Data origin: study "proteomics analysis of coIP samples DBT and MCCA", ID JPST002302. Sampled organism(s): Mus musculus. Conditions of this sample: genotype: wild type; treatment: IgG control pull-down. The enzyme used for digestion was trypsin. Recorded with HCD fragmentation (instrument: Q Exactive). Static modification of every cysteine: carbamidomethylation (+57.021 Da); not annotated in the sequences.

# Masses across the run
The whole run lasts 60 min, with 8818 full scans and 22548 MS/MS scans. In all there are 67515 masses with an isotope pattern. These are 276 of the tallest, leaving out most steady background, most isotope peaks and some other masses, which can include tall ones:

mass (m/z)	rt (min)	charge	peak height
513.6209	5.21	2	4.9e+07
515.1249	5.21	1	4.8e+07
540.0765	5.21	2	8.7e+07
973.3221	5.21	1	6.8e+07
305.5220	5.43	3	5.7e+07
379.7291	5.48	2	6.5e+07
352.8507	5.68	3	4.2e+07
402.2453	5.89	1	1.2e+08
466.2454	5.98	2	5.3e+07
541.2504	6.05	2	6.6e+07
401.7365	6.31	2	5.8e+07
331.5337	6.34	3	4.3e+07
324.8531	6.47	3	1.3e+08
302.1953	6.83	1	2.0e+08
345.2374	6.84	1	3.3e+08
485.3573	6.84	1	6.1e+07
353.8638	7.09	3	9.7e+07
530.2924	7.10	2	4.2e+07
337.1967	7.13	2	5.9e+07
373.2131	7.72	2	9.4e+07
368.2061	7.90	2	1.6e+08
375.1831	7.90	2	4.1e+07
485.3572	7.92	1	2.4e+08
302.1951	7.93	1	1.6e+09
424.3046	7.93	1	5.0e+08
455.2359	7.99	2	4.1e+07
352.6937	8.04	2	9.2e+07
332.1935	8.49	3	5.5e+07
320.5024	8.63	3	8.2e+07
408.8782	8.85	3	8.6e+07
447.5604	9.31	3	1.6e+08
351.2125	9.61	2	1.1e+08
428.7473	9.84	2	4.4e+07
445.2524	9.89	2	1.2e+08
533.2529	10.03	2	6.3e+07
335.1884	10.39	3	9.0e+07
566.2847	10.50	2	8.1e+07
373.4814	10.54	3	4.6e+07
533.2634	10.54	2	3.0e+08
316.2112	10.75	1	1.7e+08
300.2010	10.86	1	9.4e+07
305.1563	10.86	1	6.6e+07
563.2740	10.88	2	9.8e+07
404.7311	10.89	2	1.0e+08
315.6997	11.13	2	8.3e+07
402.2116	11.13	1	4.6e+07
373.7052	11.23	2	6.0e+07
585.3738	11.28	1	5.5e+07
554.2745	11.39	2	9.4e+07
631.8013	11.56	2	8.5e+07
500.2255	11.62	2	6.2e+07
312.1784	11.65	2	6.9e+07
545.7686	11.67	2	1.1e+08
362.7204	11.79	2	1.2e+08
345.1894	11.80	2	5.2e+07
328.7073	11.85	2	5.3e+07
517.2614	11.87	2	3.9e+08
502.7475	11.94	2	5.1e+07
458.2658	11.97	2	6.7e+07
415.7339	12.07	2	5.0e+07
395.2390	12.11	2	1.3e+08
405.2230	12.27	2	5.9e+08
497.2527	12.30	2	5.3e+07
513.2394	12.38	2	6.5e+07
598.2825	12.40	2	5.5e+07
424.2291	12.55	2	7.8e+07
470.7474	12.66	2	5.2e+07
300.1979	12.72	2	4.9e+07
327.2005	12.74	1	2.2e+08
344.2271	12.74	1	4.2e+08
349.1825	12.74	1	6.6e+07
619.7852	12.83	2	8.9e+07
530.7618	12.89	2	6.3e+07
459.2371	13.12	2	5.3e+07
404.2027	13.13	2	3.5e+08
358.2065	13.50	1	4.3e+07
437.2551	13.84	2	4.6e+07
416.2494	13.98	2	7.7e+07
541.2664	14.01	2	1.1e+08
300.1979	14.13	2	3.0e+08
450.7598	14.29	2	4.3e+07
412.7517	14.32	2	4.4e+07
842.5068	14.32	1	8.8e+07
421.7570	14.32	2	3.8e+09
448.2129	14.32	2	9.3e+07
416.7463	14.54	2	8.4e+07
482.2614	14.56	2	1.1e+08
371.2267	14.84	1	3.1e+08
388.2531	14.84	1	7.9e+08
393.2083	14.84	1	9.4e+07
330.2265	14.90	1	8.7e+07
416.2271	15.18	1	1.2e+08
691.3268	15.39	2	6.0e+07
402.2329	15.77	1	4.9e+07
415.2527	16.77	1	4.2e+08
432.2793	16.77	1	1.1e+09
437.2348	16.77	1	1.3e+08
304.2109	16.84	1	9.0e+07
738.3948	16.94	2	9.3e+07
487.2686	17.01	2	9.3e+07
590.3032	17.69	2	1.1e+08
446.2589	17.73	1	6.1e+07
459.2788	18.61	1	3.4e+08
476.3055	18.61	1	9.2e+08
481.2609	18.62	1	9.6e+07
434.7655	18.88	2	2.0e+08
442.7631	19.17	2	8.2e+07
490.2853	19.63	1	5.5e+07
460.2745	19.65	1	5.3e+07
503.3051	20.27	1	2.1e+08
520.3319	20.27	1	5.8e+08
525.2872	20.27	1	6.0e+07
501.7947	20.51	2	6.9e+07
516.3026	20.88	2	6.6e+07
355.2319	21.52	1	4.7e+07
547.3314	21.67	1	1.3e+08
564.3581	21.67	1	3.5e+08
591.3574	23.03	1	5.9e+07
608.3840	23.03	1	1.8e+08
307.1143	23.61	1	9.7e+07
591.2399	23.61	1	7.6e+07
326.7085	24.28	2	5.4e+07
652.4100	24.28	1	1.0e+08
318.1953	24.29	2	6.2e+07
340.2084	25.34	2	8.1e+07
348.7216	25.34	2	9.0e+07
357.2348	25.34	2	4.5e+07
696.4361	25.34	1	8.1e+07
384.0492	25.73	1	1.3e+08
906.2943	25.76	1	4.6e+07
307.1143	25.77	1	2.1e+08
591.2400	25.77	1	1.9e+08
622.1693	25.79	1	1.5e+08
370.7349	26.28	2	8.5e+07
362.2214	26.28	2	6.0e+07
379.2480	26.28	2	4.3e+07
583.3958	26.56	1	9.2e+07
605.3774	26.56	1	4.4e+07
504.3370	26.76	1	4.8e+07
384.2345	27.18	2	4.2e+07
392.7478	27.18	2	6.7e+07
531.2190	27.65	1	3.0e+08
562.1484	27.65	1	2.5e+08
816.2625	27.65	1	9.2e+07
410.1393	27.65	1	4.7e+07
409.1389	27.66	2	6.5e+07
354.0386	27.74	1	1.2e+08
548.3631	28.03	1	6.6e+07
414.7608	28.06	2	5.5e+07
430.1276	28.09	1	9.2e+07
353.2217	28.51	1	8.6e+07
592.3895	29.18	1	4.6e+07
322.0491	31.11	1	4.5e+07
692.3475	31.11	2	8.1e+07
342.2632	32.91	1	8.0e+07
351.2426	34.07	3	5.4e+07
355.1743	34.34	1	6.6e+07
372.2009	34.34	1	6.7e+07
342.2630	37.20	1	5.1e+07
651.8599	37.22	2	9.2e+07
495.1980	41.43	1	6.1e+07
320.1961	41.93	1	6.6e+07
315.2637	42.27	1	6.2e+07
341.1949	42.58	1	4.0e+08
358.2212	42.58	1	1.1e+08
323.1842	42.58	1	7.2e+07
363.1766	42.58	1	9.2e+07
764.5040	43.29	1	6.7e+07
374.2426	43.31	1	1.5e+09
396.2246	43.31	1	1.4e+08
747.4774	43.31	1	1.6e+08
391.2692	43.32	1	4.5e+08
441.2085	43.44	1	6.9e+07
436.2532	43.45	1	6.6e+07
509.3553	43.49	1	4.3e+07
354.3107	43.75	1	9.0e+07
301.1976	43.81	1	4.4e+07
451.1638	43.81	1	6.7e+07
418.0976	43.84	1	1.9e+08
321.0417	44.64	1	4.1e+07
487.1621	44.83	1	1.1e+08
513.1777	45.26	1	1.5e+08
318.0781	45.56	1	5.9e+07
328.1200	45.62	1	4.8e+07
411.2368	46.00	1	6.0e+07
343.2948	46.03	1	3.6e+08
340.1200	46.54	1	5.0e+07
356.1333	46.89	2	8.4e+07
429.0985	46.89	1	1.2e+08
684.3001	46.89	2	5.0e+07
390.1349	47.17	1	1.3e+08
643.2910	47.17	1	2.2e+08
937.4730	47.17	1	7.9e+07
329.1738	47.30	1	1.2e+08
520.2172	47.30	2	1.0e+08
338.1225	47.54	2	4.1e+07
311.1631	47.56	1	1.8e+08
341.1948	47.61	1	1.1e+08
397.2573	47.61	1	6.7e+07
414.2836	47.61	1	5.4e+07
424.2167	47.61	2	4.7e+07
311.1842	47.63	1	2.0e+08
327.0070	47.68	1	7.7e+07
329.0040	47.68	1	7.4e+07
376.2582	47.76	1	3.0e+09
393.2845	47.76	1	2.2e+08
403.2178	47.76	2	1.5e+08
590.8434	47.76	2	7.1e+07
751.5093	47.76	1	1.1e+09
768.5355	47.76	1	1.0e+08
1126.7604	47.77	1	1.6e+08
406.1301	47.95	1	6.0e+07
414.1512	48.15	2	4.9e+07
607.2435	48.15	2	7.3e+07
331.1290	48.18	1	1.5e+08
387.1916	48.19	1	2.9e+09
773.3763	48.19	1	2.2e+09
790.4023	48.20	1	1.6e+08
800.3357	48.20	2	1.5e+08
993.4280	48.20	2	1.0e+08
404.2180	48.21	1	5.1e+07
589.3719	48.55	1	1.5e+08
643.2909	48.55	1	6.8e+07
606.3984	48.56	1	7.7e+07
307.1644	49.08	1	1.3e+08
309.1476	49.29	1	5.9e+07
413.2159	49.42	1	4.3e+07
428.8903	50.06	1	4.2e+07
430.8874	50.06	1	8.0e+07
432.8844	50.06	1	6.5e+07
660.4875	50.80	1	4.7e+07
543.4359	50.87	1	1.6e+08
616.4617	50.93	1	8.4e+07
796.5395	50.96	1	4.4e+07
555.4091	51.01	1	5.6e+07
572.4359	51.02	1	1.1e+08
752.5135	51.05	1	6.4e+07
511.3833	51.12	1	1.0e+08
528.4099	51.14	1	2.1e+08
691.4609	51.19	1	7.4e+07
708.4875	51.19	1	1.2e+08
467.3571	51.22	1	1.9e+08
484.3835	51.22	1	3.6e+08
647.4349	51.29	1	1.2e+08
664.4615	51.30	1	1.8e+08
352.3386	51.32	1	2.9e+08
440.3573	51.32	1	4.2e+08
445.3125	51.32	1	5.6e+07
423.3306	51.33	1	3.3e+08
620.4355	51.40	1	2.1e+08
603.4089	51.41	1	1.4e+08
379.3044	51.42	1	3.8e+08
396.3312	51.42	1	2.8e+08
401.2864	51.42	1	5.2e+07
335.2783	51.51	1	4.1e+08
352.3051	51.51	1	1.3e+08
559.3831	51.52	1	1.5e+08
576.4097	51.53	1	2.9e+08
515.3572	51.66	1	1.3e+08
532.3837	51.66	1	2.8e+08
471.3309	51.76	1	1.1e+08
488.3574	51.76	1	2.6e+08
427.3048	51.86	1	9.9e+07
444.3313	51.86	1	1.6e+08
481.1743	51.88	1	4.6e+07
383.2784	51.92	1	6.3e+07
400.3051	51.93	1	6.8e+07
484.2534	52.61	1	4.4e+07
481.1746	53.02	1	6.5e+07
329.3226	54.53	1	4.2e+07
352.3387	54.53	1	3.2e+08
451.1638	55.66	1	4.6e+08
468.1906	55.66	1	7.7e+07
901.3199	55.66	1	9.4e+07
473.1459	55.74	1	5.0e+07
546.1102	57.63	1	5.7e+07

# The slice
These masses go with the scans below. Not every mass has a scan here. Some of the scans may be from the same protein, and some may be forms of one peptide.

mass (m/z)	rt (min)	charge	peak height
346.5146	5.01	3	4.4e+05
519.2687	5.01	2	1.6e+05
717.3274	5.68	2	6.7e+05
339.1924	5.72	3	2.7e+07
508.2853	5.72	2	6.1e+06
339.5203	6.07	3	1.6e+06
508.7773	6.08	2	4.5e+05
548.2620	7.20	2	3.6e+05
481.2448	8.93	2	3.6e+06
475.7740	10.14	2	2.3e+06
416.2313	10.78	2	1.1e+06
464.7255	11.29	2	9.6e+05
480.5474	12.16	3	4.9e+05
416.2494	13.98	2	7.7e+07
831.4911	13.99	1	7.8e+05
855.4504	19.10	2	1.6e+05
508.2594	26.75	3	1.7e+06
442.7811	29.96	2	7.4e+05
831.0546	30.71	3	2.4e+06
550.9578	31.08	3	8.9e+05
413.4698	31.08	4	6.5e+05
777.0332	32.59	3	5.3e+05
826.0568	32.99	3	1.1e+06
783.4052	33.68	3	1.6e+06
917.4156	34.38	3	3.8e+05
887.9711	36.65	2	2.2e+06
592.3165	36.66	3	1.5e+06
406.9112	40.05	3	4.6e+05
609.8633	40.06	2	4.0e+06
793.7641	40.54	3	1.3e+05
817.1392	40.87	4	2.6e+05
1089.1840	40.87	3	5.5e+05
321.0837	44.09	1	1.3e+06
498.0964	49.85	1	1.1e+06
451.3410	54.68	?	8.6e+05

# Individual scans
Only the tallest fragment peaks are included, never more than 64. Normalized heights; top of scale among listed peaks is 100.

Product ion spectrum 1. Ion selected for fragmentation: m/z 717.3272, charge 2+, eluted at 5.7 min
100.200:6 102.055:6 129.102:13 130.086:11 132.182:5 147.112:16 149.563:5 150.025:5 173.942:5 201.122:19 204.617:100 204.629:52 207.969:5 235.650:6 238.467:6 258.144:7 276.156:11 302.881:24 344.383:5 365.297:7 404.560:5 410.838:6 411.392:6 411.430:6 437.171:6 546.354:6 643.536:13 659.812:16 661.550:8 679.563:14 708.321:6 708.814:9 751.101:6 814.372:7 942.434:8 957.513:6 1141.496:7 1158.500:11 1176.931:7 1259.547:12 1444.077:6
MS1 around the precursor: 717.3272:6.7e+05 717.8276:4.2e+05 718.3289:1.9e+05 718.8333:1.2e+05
Annotation: none
Match: no confident match

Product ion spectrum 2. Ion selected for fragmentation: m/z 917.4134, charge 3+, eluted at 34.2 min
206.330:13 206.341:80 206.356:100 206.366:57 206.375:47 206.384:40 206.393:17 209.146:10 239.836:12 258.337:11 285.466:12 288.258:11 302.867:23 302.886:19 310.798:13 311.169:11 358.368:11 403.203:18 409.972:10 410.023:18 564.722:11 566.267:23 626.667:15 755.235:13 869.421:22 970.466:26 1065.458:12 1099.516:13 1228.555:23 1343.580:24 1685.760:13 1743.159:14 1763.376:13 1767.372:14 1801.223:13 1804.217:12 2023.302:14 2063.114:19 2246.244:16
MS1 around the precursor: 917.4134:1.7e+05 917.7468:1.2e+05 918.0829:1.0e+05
Annotation: 403.20 y4, 566.27 y5, 869.42 y8, 970.47 y9, 1065.46 b9, 1099.52 y10, 1228.56 y11, 1343.58 y12, 1685.76 y16
Match: NM(ox)KDEGFNITAGIDEETGFVYGGNR - very likely

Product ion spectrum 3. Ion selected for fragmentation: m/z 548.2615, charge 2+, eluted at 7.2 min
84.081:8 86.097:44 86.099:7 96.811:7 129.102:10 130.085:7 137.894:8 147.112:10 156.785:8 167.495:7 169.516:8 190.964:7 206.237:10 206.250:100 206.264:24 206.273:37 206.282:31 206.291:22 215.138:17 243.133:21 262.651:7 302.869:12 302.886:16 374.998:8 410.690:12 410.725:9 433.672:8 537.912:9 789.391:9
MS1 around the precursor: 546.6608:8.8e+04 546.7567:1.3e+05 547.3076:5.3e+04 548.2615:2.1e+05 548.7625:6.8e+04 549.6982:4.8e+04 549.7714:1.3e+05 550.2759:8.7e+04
Annotation: none
Match: none found

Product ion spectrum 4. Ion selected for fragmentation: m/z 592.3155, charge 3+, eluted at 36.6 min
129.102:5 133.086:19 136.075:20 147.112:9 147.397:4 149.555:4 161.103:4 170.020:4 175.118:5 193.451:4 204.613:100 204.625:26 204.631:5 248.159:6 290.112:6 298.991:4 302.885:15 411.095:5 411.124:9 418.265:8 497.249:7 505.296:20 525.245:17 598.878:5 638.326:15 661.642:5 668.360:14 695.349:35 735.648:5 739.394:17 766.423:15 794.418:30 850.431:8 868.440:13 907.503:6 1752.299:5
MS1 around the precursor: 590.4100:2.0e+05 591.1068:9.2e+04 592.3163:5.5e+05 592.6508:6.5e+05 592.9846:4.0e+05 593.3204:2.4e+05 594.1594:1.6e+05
Annotation: 129.10 y1-H2O, 136.08 immonium Y, 147.11 y1, 248.16 y2, 418.27 y4, 497.25 a4, 505.30 y5, 525.25 b4, 638.33 b5, 668.36 y6, 695.35 b6, 739.39 y7, 766.42 a7, 794.42 b7, 850.43 y8-H2O, 868.44 y8, 907.50 b8
Match: (pyro)-QLYHLGVIEAYSGLTK - near certain

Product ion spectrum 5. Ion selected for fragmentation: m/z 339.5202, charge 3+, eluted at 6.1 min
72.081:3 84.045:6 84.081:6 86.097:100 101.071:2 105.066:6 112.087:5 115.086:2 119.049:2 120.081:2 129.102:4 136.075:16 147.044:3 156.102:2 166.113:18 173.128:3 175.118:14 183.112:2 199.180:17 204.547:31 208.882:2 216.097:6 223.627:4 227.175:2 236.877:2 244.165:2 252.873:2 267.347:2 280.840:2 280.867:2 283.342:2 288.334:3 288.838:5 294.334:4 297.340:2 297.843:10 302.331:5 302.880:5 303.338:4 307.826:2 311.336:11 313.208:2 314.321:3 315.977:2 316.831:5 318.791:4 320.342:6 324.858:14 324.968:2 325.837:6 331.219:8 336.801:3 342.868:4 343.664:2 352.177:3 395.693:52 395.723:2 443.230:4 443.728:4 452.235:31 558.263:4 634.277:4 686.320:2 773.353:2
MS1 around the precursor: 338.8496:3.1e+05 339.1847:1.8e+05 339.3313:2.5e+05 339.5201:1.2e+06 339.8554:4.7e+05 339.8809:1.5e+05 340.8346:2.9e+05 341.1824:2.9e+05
Annotation: 84.05 immonium E-H2O, 86.10 immonium L/I, 101.07 immonium Q, 112.09 immonium R-NH3, 166.11 y2++, 175.12 y1, 199.18 a2, 216.10 internal-SQ, 223.63 y3++, 227.18 b2, 313.21 y2-H2O, 331.22 y2, 343.66 y5-NH3++, 352.18 y5++, 395.69 y6++, 443.23 y7-H2O++, 443.73 y7-H2O++ iso1, 452.24 y7++, 558.26 y4-NH3, 686.32 y5-NH3, 773.35 y6-NH3
Match: LLSQEN(deam)RR - near certain

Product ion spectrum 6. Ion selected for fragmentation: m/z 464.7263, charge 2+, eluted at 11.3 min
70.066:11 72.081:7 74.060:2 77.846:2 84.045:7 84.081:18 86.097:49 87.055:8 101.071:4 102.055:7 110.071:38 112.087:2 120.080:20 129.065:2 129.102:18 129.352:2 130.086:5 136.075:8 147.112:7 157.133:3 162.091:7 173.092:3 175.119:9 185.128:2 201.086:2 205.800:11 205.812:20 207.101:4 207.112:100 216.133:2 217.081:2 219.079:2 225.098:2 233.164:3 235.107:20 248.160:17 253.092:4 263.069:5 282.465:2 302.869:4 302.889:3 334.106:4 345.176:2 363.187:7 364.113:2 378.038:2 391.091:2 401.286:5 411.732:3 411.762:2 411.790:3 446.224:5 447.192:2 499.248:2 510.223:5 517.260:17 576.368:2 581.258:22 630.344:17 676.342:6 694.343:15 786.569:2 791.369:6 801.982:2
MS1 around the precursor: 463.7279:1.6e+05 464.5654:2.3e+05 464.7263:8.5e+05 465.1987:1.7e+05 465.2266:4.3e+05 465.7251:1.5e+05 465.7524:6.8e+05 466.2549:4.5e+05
Annotation: 74.06 immonium T, 84.08 immonium K-NH3, 86.10 immonium L/I, 120.08 immonium F, 129.10 y1-H2O, 130.09 y1-NH3, 147.11 y1, 157.13 internal-IA-CO, 185.13 internal-IA, 207.11 a2, 217.08 internal-DT, 219.08 internal-AM(ox), 235.11 b2, 248.16 y2, 263.07 internal-M(ox)D, 334.11 internal-AM(ox)D, 345.18 y3-H2O, 363.19 y3, 364.11 internal-M(ox)DT, 446.22 y4-CH4SO, 447.19 internal-IAM(ox)D, 510.22 y4, 517.26 y5-CH4SO, 581.26 y5, 630.34 y6-CH4SO, 694.34 y6
Match: SFIAM(ox)DTK - near certain

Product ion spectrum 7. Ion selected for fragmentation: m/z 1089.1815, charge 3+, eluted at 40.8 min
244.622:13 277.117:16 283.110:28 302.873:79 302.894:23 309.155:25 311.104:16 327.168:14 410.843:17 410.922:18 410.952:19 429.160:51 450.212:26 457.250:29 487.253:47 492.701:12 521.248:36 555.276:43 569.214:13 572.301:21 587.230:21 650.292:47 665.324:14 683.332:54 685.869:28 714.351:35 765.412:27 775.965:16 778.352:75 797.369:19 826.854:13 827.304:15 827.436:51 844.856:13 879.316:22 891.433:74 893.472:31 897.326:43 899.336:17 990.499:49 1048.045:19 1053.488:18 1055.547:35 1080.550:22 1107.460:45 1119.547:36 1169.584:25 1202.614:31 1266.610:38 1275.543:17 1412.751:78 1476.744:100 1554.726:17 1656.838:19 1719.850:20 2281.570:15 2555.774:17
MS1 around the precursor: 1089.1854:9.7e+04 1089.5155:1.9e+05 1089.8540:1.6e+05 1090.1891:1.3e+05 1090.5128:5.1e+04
Annotation: 283.11 a2, 311.10 b2, 327.17 internal-PAGT, 429.16 internal-PTDD, 450.21 y3, 457.25 y4-CH4SO, 487.25 internal-PLFE, 521.25 y4, 555.28 internal-PAGTLD, 587.23 internal-PTDDSA, 650.29 y5, 714.35 y6-CH4SO, 778.35 y6, 827.44 y7-CH4SO, 879.32 b8-H2O, 891.43 y7, 897.33 b8, 990.50 y8, 1055.55 y9-CH4SO, 1107.46 b10, 1119.55 y9, 1202.61 y10-CH4SO, 1266.61 y10, 1275.54 b12, 1412.75 y12-CH4SO, 1476.74 y12, 1719.85 y14
Match: M(ox)YPTDDSAPLPAGTLDQPLFEVIQEAM(ox)QR - near certain

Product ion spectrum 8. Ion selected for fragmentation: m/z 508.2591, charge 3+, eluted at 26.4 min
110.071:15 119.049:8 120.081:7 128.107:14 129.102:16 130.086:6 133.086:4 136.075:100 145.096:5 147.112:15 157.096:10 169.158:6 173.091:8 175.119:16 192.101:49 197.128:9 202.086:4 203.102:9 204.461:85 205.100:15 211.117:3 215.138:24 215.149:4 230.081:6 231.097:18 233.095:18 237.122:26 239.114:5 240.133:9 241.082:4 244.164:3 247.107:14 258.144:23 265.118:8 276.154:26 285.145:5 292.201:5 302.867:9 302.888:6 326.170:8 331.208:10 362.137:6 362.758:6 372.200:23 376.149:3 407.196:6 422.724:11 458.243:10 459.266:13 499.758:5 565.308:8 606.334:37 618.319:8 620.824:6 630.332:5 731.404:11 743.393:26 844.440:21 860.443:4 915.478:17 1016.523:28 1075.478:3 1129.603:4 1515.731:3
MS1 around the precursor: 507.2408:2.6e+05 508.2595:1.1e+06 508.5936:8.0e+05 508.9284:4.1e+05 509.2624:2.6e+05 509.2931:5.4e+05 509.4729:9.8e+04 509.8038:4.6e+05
Annotation: 110.07 immonium H, 120.08 immonium F, 129.10 internal-GV-CO, 136.08 immonium Y, 145.10 internal-TA-CO, 157.10 internal-GV, 173.09 internal-TA, 175.12 y1, 197.13 internal-IT-H2O, 203.10 internal-TE-CO, 211.12 internal-TH-CO, 215.14 internal-IT, 231.10 internal-TE, 237.12 a2, 239.11 internal-TH, 247.11 b2-H2O, 265.12 b2, 331.21 y3, 372.20 y6++, 376.15 b3-H2O, 422.72 y7++, 458.24 y8++, 459.27 y4, 499.76 y9-H2O++, 565.31 y10++, 606.33 y5, 620.82 y11-H2O++, 743.39 y6, 844.44 y7, 915.48 y8, 1016.52 y9, 1129.60 y10
Match: YTEITATHFQGVR - near certain

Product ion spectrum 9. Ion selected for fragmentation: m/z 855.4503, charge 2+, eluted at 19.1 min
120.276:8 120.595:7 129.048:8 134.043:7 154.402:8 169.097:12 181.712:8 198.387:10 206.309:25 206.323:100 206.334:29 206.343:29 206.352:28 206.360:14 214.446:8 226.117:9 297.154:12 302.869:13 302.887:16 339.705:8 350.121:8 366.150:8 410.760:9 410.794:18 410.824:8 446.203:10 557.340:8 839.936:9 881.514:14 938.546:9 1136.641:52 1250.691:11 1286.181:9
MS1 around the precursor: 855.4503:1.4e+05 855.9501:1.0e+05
Annotation: 226.12 b3, 297.15 b4, 446.20 internal-PAYN, 557.34 y5, 881.51 y8, 938.55 y9, 1136.64 y11, 1250.69 y12
Match: GAPAYNPTGPQVTPLAR - very likely

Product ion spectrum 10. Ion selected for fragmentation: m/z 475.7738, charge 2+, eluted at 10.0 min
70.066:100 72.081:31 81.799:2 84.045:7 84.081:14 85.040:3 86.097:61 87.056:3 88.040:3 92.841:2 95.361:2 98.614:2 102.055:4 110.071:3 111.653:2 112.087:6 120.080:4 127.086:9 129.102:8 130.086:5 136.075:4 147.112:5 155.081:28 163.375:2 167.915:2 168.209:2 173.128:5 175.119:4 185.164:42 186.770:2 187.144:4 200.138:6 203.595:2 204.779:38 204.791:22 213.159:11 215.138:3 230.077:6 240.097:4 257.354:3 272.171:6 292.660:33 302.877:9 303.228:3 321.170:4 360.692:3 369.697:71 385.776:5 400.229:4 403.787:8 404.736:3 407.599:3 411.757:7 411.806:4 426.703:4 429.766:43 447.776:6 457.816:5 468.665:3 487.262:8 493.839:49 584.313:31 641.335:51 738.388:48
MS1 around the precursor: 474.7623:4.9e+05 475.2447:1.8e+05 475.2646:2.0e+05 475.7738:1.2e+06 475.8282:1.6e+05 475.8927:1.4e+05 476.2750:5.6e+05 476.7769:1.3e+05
Annotation: 70.07 immonium P, 72.08 immonium V, 84.05 immonium Q-NH3, 86.10 immonium L/I, 112.09 immonium R-NH3, 127.09 internal-PG-CO, 155.08 internal-PG, 175.12 y1, 185.16 a2, 213.16 b2, 272.17 y2, 292.66 y5++, 321.17 y6++, 360.69 y7-H2O++, 369.70 y7++, 400.23 y3, 487.26 y4, 584.31 y5, 641.34 y6, 738.39 y7
Match: VLPGPSQPR - near certain

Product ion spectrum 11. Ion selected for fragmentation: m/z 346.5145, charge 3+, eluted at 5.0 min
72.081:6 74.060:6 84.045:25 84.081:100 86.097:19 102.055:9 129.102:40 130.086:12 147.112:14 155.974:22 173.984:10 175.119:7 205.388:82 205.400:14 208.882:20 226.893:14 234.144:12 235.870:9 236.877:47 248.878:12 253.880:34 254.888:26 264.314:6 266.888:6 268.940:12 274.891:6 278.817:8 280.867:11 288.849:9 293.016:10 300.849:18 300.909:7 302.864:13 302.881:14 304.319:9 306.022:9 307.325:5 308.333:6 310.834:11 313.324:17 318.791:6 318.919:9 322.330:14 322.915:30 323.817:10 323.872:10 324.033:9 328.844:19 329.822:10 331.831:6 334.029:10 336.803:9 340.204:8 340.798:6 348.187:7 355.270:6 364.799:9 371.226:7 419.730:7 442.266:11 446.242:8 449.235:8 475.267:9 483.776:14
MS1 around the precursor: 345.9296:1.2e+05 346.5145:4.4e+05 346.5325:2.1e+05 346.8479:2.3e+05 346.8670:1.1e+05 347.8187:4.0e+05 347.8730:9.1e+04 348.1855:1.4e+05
Annotation: 74.06 y1++, 84.05 immonium E-H2O, 84.08 immonium K-NH3, 86.10 immonium L/I, 102.06 immonium E, 129.10 y1-H2O, 130.09 y1-NH3, 147.11 y1, 234.14 y2, 348.19 y3, 371.23 b3, 442.27 b4, 449.24 y4
Match: KLEAM(ox)TNSK - very likely

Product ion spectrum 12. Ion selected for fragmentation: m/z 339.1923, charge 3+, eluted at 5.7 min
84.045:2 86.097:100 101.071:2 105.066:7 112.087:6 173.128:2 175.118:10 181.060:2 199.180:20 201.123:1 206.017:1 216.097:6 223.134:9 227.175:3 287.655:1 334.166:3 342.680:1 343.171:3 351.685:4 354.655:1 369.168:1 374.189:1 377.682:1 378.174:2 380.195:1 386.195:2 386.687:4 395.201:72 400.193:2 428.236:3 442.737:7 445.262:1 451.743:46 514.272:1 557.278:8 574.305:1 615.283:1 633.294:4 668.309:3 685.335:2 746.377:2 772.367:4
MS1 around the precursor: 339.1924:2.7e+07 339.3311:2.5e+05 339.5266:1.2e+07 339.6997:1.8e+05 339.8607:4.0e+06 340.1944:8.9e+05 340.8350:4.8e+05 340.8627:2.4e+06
Against scan 5, the neutral mass is about 0.98 Da lighter. The peaks in common include scan 5's b2 and y1. Shifted by that mass, divided by the ion's charge: scan 5's y3++ to 223.13, y5++ to 351.69, y6++ to 395.20, y7++ to 451.74.
Annotation: 84.05 immonium E-H2O, 86.10 immonium L/I, 101.07 immonium Q, 112.09 immonium R-NH3, 173.13 internal-LS-CO, 175.12 y1, 199.18 a2, 201.12 internal-LS, 216.10 internal-SQ, 223.13 y3++, 227.18 b2, 287.66 y4++, 342.68 y5-H2O++, 343.17 y5-NH3++, 351.69 y5++, 386.20 y6-H2O++, 386.69 y6-NH3++, 395.20 y6++, 400.19 internal-ENR, 428.24 y3-NH3, 442.74 y7-H2O++, 445.26 y3, 451.74 y7++, 557.28 y4-NH3, 574.31 y4, 685.34 y5-NH3, 772.37 y6-NH3
Match: LLSQENRR - near certain

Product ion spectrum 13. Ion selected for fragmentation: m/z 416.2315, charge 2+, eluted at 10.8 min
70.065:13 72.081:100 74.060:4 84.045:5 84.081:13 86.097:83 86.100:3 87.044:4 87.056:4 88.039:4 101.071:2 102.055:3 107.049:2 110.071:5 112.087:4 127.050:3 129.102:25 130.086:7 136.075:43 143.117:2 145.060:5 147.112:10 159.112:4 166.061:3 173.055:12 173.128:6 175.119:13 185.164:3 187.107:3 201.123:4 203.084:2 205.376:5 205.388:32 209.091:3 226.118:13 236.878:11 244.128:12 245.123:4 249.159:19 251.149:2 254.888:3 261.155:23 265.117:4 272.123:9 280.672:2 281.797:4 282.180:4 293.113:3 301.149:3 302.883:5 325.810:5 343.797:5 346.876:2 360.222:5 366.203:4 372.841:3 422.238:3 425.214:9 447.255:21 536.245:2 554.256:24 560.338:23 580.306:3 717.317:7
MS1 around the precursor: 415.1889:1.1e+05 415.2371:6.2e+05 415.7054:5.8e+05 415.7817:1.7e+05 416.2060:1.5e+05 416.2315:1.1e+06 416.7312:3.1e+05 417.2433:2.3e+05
Annotation: 72.08 immonium V, 84.08 immonium K-NH3, 86.10 immonium L/I, 87.06 immonium N, 88.04 a1, 129.10 y1-H2O, 130.09 y1-NH3, 145.06 a2, 147.11 y1, 159.11 internal-SV-CO, 173.06 b2, 173.13 internal-IS-CO, 187.11 internal-SV, 201.12 internal-IS, 244.13 a3, 261.16 y2, 272.12 b3, 280.67 y5++, 301.15 internal-SVN, 360.22 y3, 447.26 y4, 560.34 y5
Match: DGVISVNK - near certain

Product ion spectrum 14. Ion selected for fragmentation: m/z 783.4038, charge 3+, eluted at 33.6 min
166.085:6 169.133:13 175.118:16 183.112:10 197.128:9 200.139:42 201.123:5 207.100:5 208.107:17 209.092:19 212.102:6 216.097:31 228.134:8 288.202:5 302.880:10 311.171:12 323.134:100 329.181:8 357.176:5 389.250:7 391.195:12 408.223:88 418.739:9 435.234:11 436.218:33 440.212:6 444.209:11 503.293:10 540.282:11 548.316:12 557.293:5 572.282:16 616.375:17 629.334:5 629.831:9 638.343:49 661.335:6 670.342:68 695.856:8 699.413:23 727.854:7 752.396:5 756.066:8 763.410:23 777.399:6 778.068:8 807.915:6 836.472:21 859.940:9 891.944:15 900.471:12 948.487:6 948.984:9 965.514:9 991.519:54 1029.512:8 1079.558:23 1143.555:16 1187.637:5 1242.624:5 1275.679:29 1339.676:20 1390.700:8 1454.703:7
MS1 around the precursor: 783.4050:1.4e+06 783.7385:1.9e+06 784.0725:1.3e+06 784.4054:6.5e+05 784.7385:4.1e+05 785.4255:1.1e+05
Annotation: 169.13 internal-PV-CO, 175.12 y1, 183.11 internal-IS-H2O, 197.13 internal-PV, 200.14 internal-NI-CO, 201.12 internal-IS, 208.11 b2-H2O, 209.09 b2-NH3, 212.10 internal-PN, 216.10 internal-SQ, 228.13 internal-NI, 288.20 y2, 311.17 internal-PVN, 323.13 b3-NH3, 329.18 internal-ISQ, 357.18 internal-QLD, 389.25 y3, 435.23 b4-H2O, 436.22 b4-NH3, 440.21 internal-PVNE, 444.21 internal-SQLD, 503.29 y4, 540.28 y9-CH4SO++, 548.32 b5-H2O, 572.28 y9++, 616.38 y5, 638.34 y11-CH4SO++, 661.34 y11-H2O++, 670.34 y11++, 695.86 y12-CH4SO++, 699.41 y6-CH4SO, 727.85 y12++, 763.41 y6, 777.40 precursor-H2O+++, 836.47 y7-CH4SO, 859.94 y15-CH4SO++, 891.94 y15++, 900.47 y7, 948.49 y16++, 948.98 y16++ iso1, 965.51 y8-CH4SO, 991.52 b9-H2O, 1029.51 y8, 1079.56 y9-CH4SO, 1143.56 y9, 1187.64 b11-H2O, 1242.62 y10, 1275.68 y11-CH4SO, 1339.68 y11, 1390.70 y12-CH4SO, 1454.70 y12
Match: QPNIISQLDPVNEHM(ox)LNTIR - near certain

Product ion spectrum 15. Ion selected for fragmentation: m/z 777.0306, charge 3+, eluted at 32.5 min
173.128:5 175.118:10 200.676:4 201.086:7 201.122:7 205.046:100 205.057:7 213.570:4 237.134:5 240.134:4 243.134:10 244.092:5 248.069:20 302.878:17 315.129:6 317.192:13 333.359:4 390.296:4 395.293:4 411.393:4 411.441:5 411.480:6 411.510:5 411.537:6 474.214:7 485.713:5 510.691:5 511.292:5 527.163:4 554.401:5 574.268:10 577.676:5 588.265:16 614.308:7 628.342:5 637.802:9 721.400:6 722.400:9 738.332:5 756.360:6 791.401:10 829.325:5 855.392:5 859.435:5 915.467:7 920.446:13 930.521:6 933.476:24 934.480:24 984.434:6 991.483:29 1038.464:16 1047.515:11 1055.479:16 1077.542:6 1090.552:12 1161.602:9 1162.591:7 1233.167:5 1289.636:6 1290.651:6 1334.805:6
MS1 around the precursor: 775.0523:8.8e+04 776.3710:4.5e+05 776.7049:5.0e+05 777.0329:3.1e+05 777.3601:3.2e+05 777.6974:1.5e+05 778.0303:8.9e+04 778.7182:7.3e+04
Annotation: 175.12 y1, 201.12 a2, 317.19 y3, 588.27 b10++, 628.34 y6-CH4SO, 637.80 b11++, 791.40 y7-CH4SO, 855.39 y7, 920.45 y8-CH4SO, 984.43 y8, 991.48 y9-CH4SO, 1038.46 b9, 1055.48 y9, 1090.55 y10-CH4SO
Match: LDNCHSTPLHVAEYM(ox)LDAAR - very likely

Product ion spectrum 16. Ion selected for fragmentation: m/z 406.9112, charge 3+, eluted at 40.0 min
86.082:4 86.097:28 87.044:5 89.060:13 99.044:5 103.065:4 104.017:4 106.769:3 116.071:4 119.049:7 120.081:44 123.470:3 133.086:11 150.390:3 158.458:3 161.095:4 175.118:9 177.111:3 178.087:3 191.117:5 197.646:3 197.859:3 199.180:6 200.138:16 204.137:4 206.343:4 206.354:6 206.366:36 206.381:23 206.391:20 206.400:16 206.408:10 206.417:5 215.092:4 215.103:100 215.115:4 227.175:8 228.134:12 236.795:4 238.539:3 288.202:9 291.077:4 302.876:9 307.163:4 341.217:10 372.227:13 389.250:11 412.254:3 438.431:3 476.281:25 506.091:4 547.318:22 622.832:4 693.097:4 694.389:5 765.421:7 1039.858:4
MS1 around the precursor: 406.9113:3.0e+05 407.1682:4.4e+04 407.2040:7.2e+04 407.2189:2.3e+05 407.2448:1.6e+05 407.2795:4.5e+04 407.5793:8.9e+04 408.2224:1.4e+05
Annotation: 86.10 immonium L/I, 120.08 immonium F, 175.12 y1, 200.14 a2, 228.13 b2, 288.20 y2, 341.22 b3, 372.23 y3-NH3, 389.25 y3, 476.28 y4, 547.32 y5, 694.39 y6, 765.42 y7
Match: NIILAFASTLR - near certain

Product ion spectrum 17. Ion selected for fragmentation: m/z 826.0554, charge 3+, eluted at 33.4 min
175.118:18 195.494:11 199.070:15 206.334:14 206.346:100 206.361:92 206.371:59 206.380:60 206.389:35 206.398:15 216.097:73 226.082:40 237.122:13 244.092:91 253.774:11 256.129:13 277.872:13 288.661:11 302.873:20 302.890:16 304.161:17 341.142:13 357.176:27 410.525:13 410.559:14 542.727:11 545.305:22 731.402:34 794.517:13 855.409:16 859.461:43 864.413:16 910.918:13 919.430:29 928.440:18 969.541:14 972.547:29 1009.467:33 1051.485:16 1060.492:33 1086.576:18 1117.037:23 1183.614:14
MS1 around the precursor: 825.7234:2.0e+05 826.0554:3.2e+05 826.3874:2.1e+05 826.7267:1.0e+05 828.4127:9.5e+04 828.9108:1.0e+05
Annotation: 175.12 y1, 216.10 a2, 226.08 b2-H2O, 244.09 b2, 304.16 y2, 357.18 b3, 545.31 y4, 731.40 y6, 859.46 y7, 919.43 y15-NH3++, 972.55 y8, 1009.47 y16++, 1051.49 y17-NH3++
Match: NELTYQMEQDHNLQSVLQER at M+1 - toss-up; else NELTYQMEQ(deam)DHNLQSVLQER - long shot; else NELTYQ(deam)MEQDHNLQSVLQER - long shot

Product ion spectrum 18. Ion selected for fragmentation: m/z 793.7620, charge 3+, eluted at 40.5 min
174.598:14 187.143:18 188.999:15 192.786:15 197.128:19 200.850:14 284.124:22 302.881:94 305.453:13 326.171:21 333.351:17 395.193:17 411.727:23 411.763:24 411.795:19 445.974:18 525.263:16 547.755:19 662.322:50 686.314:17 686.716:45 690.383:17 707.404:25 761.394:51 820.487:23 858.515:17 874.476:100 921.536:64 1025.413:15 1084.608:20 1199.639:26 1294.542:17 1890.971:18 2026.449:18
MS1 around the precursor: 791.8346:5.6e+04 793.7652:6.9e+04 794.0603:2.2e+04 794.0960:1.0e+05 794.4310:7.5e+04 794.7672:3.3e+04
Annotation: 197.13 b2, 326.17 internal-PLD, 525.26 b5, 662.32 b6, 686.31 internal-PLDCVT, 690.38 y6-NH3, 707.40 y6, 761.39 b7, 820.49 y7, 874.48 b8, 921.54 y8, 1084.61 b10, 1199.64 b11
Match: (+26)-IGVDNHVLPLDCVTLQTFLAK - very likely

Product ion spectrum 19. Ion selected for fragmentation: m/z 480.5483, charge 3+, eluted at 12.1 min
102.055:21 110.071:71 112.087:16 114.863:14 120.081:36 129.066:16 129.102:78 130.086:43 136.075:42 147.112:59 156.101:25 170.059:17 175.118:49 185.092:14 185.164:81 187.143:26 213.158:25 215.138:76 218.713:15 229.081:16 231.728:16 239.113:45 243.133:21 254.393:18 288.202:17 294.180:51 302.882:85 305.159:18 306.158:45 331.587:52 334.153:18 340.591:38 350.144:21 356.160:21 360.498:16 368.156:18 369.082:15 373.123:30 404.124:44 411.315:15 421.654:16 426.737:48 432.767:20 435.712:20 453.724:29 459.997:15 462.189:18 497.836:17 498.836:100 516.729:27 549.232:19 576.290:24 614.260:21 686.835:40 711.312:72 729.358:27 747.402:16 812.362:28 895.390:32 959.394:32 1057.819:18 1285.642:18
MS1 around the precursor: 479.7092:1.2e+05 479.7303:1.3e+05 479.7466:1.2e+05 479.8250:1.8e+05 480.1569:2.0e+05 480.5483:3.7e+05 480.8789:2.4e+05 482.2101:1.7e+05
Annotation: 102.06 immonium E, 110.07 immonium H, 112.09 immonium R-NH3, 120.08 immonium F, 175.12 y1, 215.14 a2, 243.13 b2, 305.16 y2-NH3, 350.14 internal-ETH-H2O, 356.16 y5++, 368.16 internal-ETH, 614.26 y4, 711.31 y5, 812.36 y6, 895.39 y7-CH4SO, 959.39 y7
Match: LETHM(ox)TPEM(diox)FR - very likely

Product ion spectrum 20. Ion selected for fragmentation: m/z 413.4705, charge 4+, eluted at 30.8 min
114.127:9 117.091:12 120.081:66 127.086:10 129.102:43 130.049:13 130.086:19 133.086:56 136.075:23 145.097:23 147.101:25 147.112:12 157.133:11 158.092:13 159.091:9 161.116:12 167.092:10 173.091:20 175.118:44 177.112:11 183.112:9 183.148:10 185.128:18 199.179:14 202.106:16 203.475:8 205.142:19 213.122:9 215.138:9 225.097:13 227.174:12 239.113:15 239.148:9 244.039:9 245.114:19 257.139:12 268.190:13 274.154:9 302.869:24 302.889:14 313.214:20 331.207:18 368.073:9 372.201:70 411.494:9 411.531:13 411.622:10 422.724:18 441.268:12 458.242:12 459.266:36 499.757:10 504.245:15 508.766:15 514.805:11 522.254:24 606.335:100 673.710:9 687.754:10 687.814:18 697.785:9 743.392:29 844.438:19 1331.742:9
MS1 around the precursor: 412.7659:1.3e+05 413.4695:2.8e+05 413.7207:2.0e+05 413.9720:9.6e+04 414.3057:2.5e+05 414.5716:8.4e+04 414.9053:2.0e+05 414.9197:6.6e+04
Compared with scan 8, this peptide measures about 128.10 Da heavier. Recurring here: scan 8's y3, y4, y5, y6, y6++, y7, y7++ and y8++.
Annotation: 120.08 immonium F, 136.08 immonium Y, 145.10 internal-TA-CO, 158.09 y1-NH3, 173.09 internal-TA, 175.12 y1, 215.14 internal-IT, 239.11 internal-TH, 274.15 b2-H2O, 331.21 y3, 372.20 y6++, 422.72 y7++, 458.24 y8++, 459.27 y4, 499.76 y9-H2O++, 504.25 b4-H2O, 508.77 y9++, 522.25 b4, 606.34 y5, 743.39 y6, 844.44 y7
Match: KYTEITATHFQGVR - near certain

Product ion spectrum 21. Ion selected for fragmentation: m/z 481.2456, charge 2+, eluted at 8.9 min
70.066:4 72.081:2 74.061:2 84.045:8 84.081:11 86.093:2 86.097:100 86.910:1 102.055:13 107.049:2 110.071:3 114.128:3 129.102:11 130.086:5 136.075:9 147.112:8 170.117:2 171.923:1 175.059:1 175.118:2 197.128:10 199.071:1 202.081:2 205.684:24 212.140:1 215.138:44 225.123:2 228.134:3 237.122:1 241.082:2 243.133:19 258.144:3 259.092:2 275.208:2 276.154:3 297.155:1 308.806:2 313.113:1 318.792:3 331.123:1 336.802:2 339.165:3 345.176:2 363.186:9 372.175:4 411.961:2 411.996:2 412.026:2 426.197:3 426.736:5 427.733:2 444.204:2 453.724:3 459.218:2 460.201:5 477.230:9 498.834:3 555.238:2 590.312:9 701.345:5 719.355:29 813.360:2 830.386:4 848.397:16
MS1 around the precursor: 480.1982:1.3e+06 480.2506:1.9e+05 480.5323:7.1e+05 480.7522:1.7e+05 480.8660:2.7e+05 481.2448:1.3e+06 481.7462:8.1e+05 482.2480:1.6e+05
Annotation: 84.05 immonium E-H2O, 84.08 immonium K-NH3, 86.10 immonium L/I, 102.06 immonium E, 129.10 y1-H2O, 130.09 y1-NH3, 147.11 y1, 202.08 internal-NS, 215.14 a2, 225.12 b2-H2O, 228.13 internal-LN, 241.08 internal-EE-H2O, 243.13 b2, 258.14 y2-H2O, 259.09 internal-EE, 276.15 y2, 313.11 internal-NSE-H2O, 331.12 internal-NSE, 345.18 y3-H2O, 363.19 y3, 372.18 b3, 444.20 internal-ELNS, 459.22 y4-H2O, 460.20 y4-NH3, 477.23 y4, 590.31 y5, 701.35 y6-H2O, 719.36 y6, 830.39 y7-H2O, 848.40 y7
Match: LEELNSEK - near certain

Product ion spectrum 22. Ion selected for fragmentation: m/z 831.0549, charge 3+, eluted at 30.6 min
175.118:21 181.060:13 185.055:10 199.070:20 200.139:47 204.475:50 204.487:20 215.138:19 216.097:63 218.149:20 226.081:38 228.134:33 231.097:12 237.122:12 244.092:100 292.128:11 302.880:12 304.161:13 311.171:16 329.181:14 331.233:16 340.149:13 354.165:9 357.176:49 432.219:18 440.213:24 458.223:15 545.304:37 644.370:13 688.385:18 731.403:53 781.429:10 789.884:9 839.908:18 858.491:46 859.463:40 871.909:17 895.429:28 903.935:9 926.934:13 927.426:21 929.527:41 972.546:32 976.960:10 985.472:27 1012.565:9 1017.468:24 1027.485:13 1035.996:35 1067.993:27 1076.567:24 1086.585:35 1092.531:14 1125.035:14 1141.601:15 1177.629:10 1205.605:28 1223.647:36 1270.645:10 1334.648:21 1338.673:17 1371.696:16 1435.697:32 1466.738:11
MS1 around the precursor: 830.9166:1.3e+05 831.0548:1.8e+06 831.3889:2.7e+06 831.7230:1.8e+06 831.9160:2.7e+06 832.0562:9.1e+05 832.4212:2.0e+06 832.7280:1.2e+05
Annotation: 175.12 y1, 215.14 internal-LT, 216.10 a2, 226.08 b2-H2O, 244.09 b2, 292.13 internal-YQ, 304.16 y2, 329.18 a3, 340.15 b3-NH3, 357.18 b3, 432.22 y3, 440.21 b4-H2O, 458.22 b4, 545.30 y4, 644.37 y5, 731.40 y6, 789.88 y13-NH3++, 839.91 y14-CH4SO++, 859.46 y7, 871.91 y14++, 926.93 y15-H2O++, 927.43 y15-NH3++, 972.55 y8, 985.47 y16-CH4SO++, 1017.47 y16++, 1036.00 y17-CH4SO++, 1067.99 y17++, 1086.59 y9, 1223.65 y10, 1338.67 y11, 1466.74 y12
Match: NELTYQM(ox)EQDHNLQSVLQER - near certain
Probable second peptide in the scan: NLTEEM(ox)AGLDEIIAK (2+), giving 218.15 y2, 228.13 b2, 331.23 y3, 688.39 y6, 858.49 y8, 929.53 y9, 1076.57 y10, 1205.61 y11, 1334.65 y12, 1435.70 y13

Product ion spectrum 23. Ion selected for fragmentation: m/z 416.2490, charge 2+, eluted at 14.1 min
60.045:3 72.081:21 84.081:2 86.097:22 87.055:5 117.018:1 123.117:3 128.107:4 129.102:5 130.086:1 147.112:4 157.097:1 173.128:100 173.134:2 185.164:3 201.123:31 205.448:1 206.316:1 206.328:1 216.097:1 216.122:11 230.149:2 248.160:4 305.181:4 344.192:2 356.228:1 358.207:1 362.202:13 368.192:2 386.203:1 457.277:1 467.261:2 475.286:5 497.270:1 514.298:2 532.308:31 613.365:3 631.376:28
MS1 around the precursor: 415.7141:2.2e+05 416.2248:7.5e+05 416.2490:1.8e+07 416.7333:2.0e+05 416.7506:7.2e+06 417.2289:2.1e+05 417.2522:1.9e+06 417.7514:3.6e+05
Annotation: 60.05 a1, 72.08 immonium V, 84.08 immonium K-NH3, 86.10 immonium L/I, 129.10 y1-H2O, 130.09 y1-NH3, 147.11 y1, 157.10 internal-VG, 173.13 a2, 201.12 b2, 216.10 internal-GGT, 230.15 y2-H2O, 248.16 y2, 305.18 y3, 344.19 y4-H2O, 362.20 y4, 457.28 y5-H2O, 475.29 y5, 514.30 y6-H2O, 532.31 y6, 613.37 y7-H2O, 631.38 y7
Match: SLVGLGGTK - near certain

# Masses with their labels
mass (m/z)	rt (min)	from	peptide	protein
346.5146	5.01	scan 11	KLEAM(ox)TNSK	Vcl
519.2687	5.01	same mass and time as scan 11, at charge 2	KLEAM(ox)TNSK	Vcl
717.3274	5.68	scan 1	not assigned	-
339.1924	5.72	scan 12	LLSQENRR	Agl
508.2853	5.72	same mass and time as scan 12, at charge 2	LLSQENRR	Agl
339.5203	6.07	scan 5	LLSQEN(deam)RR	Agl
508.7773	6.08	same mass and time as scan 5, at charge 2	LLSQEN(deam)RR	Agl
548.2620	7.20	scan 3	not assigned	-
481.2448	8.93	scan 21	LEELNSEK	Agl
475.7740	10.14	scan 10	VLPGPSQPR	Ldb3
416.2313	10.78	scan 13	DGVISVNK	Nid2
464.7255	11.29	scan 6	SFIAM(ox)DTK	Vwa8
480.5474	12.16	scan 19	LETHM(ox)TPEM(diox)FR	Dhx9
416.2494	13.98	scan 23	SLVGLGGTK	KRT2 of Homo sapiens (or a close relative), a contaminant
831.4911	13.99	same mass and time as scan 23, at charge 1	SLVGLGGTK	KRT2 of Homo sapiens (or a close relative), a contaminant
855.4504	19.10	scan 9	GAPAYNPTGPQVTPLAR	Ldb3
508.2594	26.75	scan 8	YTEITATHFQGVR	Agl
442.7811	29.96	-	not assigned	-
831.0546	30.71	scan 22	NELTYQM(ox)EQDHNLQSVLQER	Dhx9
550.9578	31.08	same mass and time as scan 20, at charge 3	KYTEITATHFQGVR	Agl
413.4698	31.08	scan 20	KYTEITATHFQGVR	Agl
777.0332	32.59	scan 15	LDNCHSTPLHVAEYM(ox)LDAAR	Agl
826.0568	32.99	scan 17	NELTYQMEQDHNLQSVLQER at M+1 (only a guess)	Dhx9, if the peptide is right
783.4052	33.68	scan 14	QPNIISQLDPVNEHM(ox)LNTIR	Dhx9
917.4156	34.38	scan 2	NM(ox)KDEGFNITAGIDEETGFVYGGNR	Agl
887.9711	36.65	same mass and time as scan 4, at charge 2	(pyro)-QLYHLGVIEAYSGLTK	Dhx9
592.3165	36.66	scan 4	(pyro)-QLYHLGVIEAYSGLTK	Dhx9
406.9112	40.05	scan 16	NIILAFASTLR	Agl
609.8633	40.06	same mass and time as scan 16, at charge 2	NIILAFASTLR	Agl
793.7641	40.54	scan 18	(+26)-IGVDNHVLPLDCVTLQTFLAK	Agl
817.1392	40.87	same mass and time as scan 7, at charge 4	M(ox)YPTDDSAPLPAGTLDQPLFEVIQEAM(ox)QR	Agl
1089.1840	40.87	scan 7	M(ox)YPTDDSAPLPAGTLDQPLFEVIQEAM(ox)QR	Agl
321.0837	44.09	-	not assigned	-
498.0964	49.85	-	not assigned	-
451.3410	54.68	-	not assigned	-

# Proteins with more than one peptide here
- Scans 2, 5, 7, 8, 12, 15, 16, 18, 20 and 21: 9 peptides of Glycogen debranching enzyme (Agl, F8VPN4). These scans cover residues 115-135, 316-323, 378-385, 511-544, 1122-1132, 1182-1210 and 1229-1253 of its 1532 residues.
- Scans 4, 14, 19 and 22: 4 peptides of ATP-dependent RNA helicase A (Dhx9, O70133). These scans cover residues 251-266, 368-387, 787-797 and 1118-1137 of its 1380 residues. Scan 17 may belong here too.
- Scans 9 and 10: 2 peptides of LIM domain-binding protein 3 (Ldb3, Q9JKS4). These scans cover residues 182-190 and 513-529 of its 723 residues.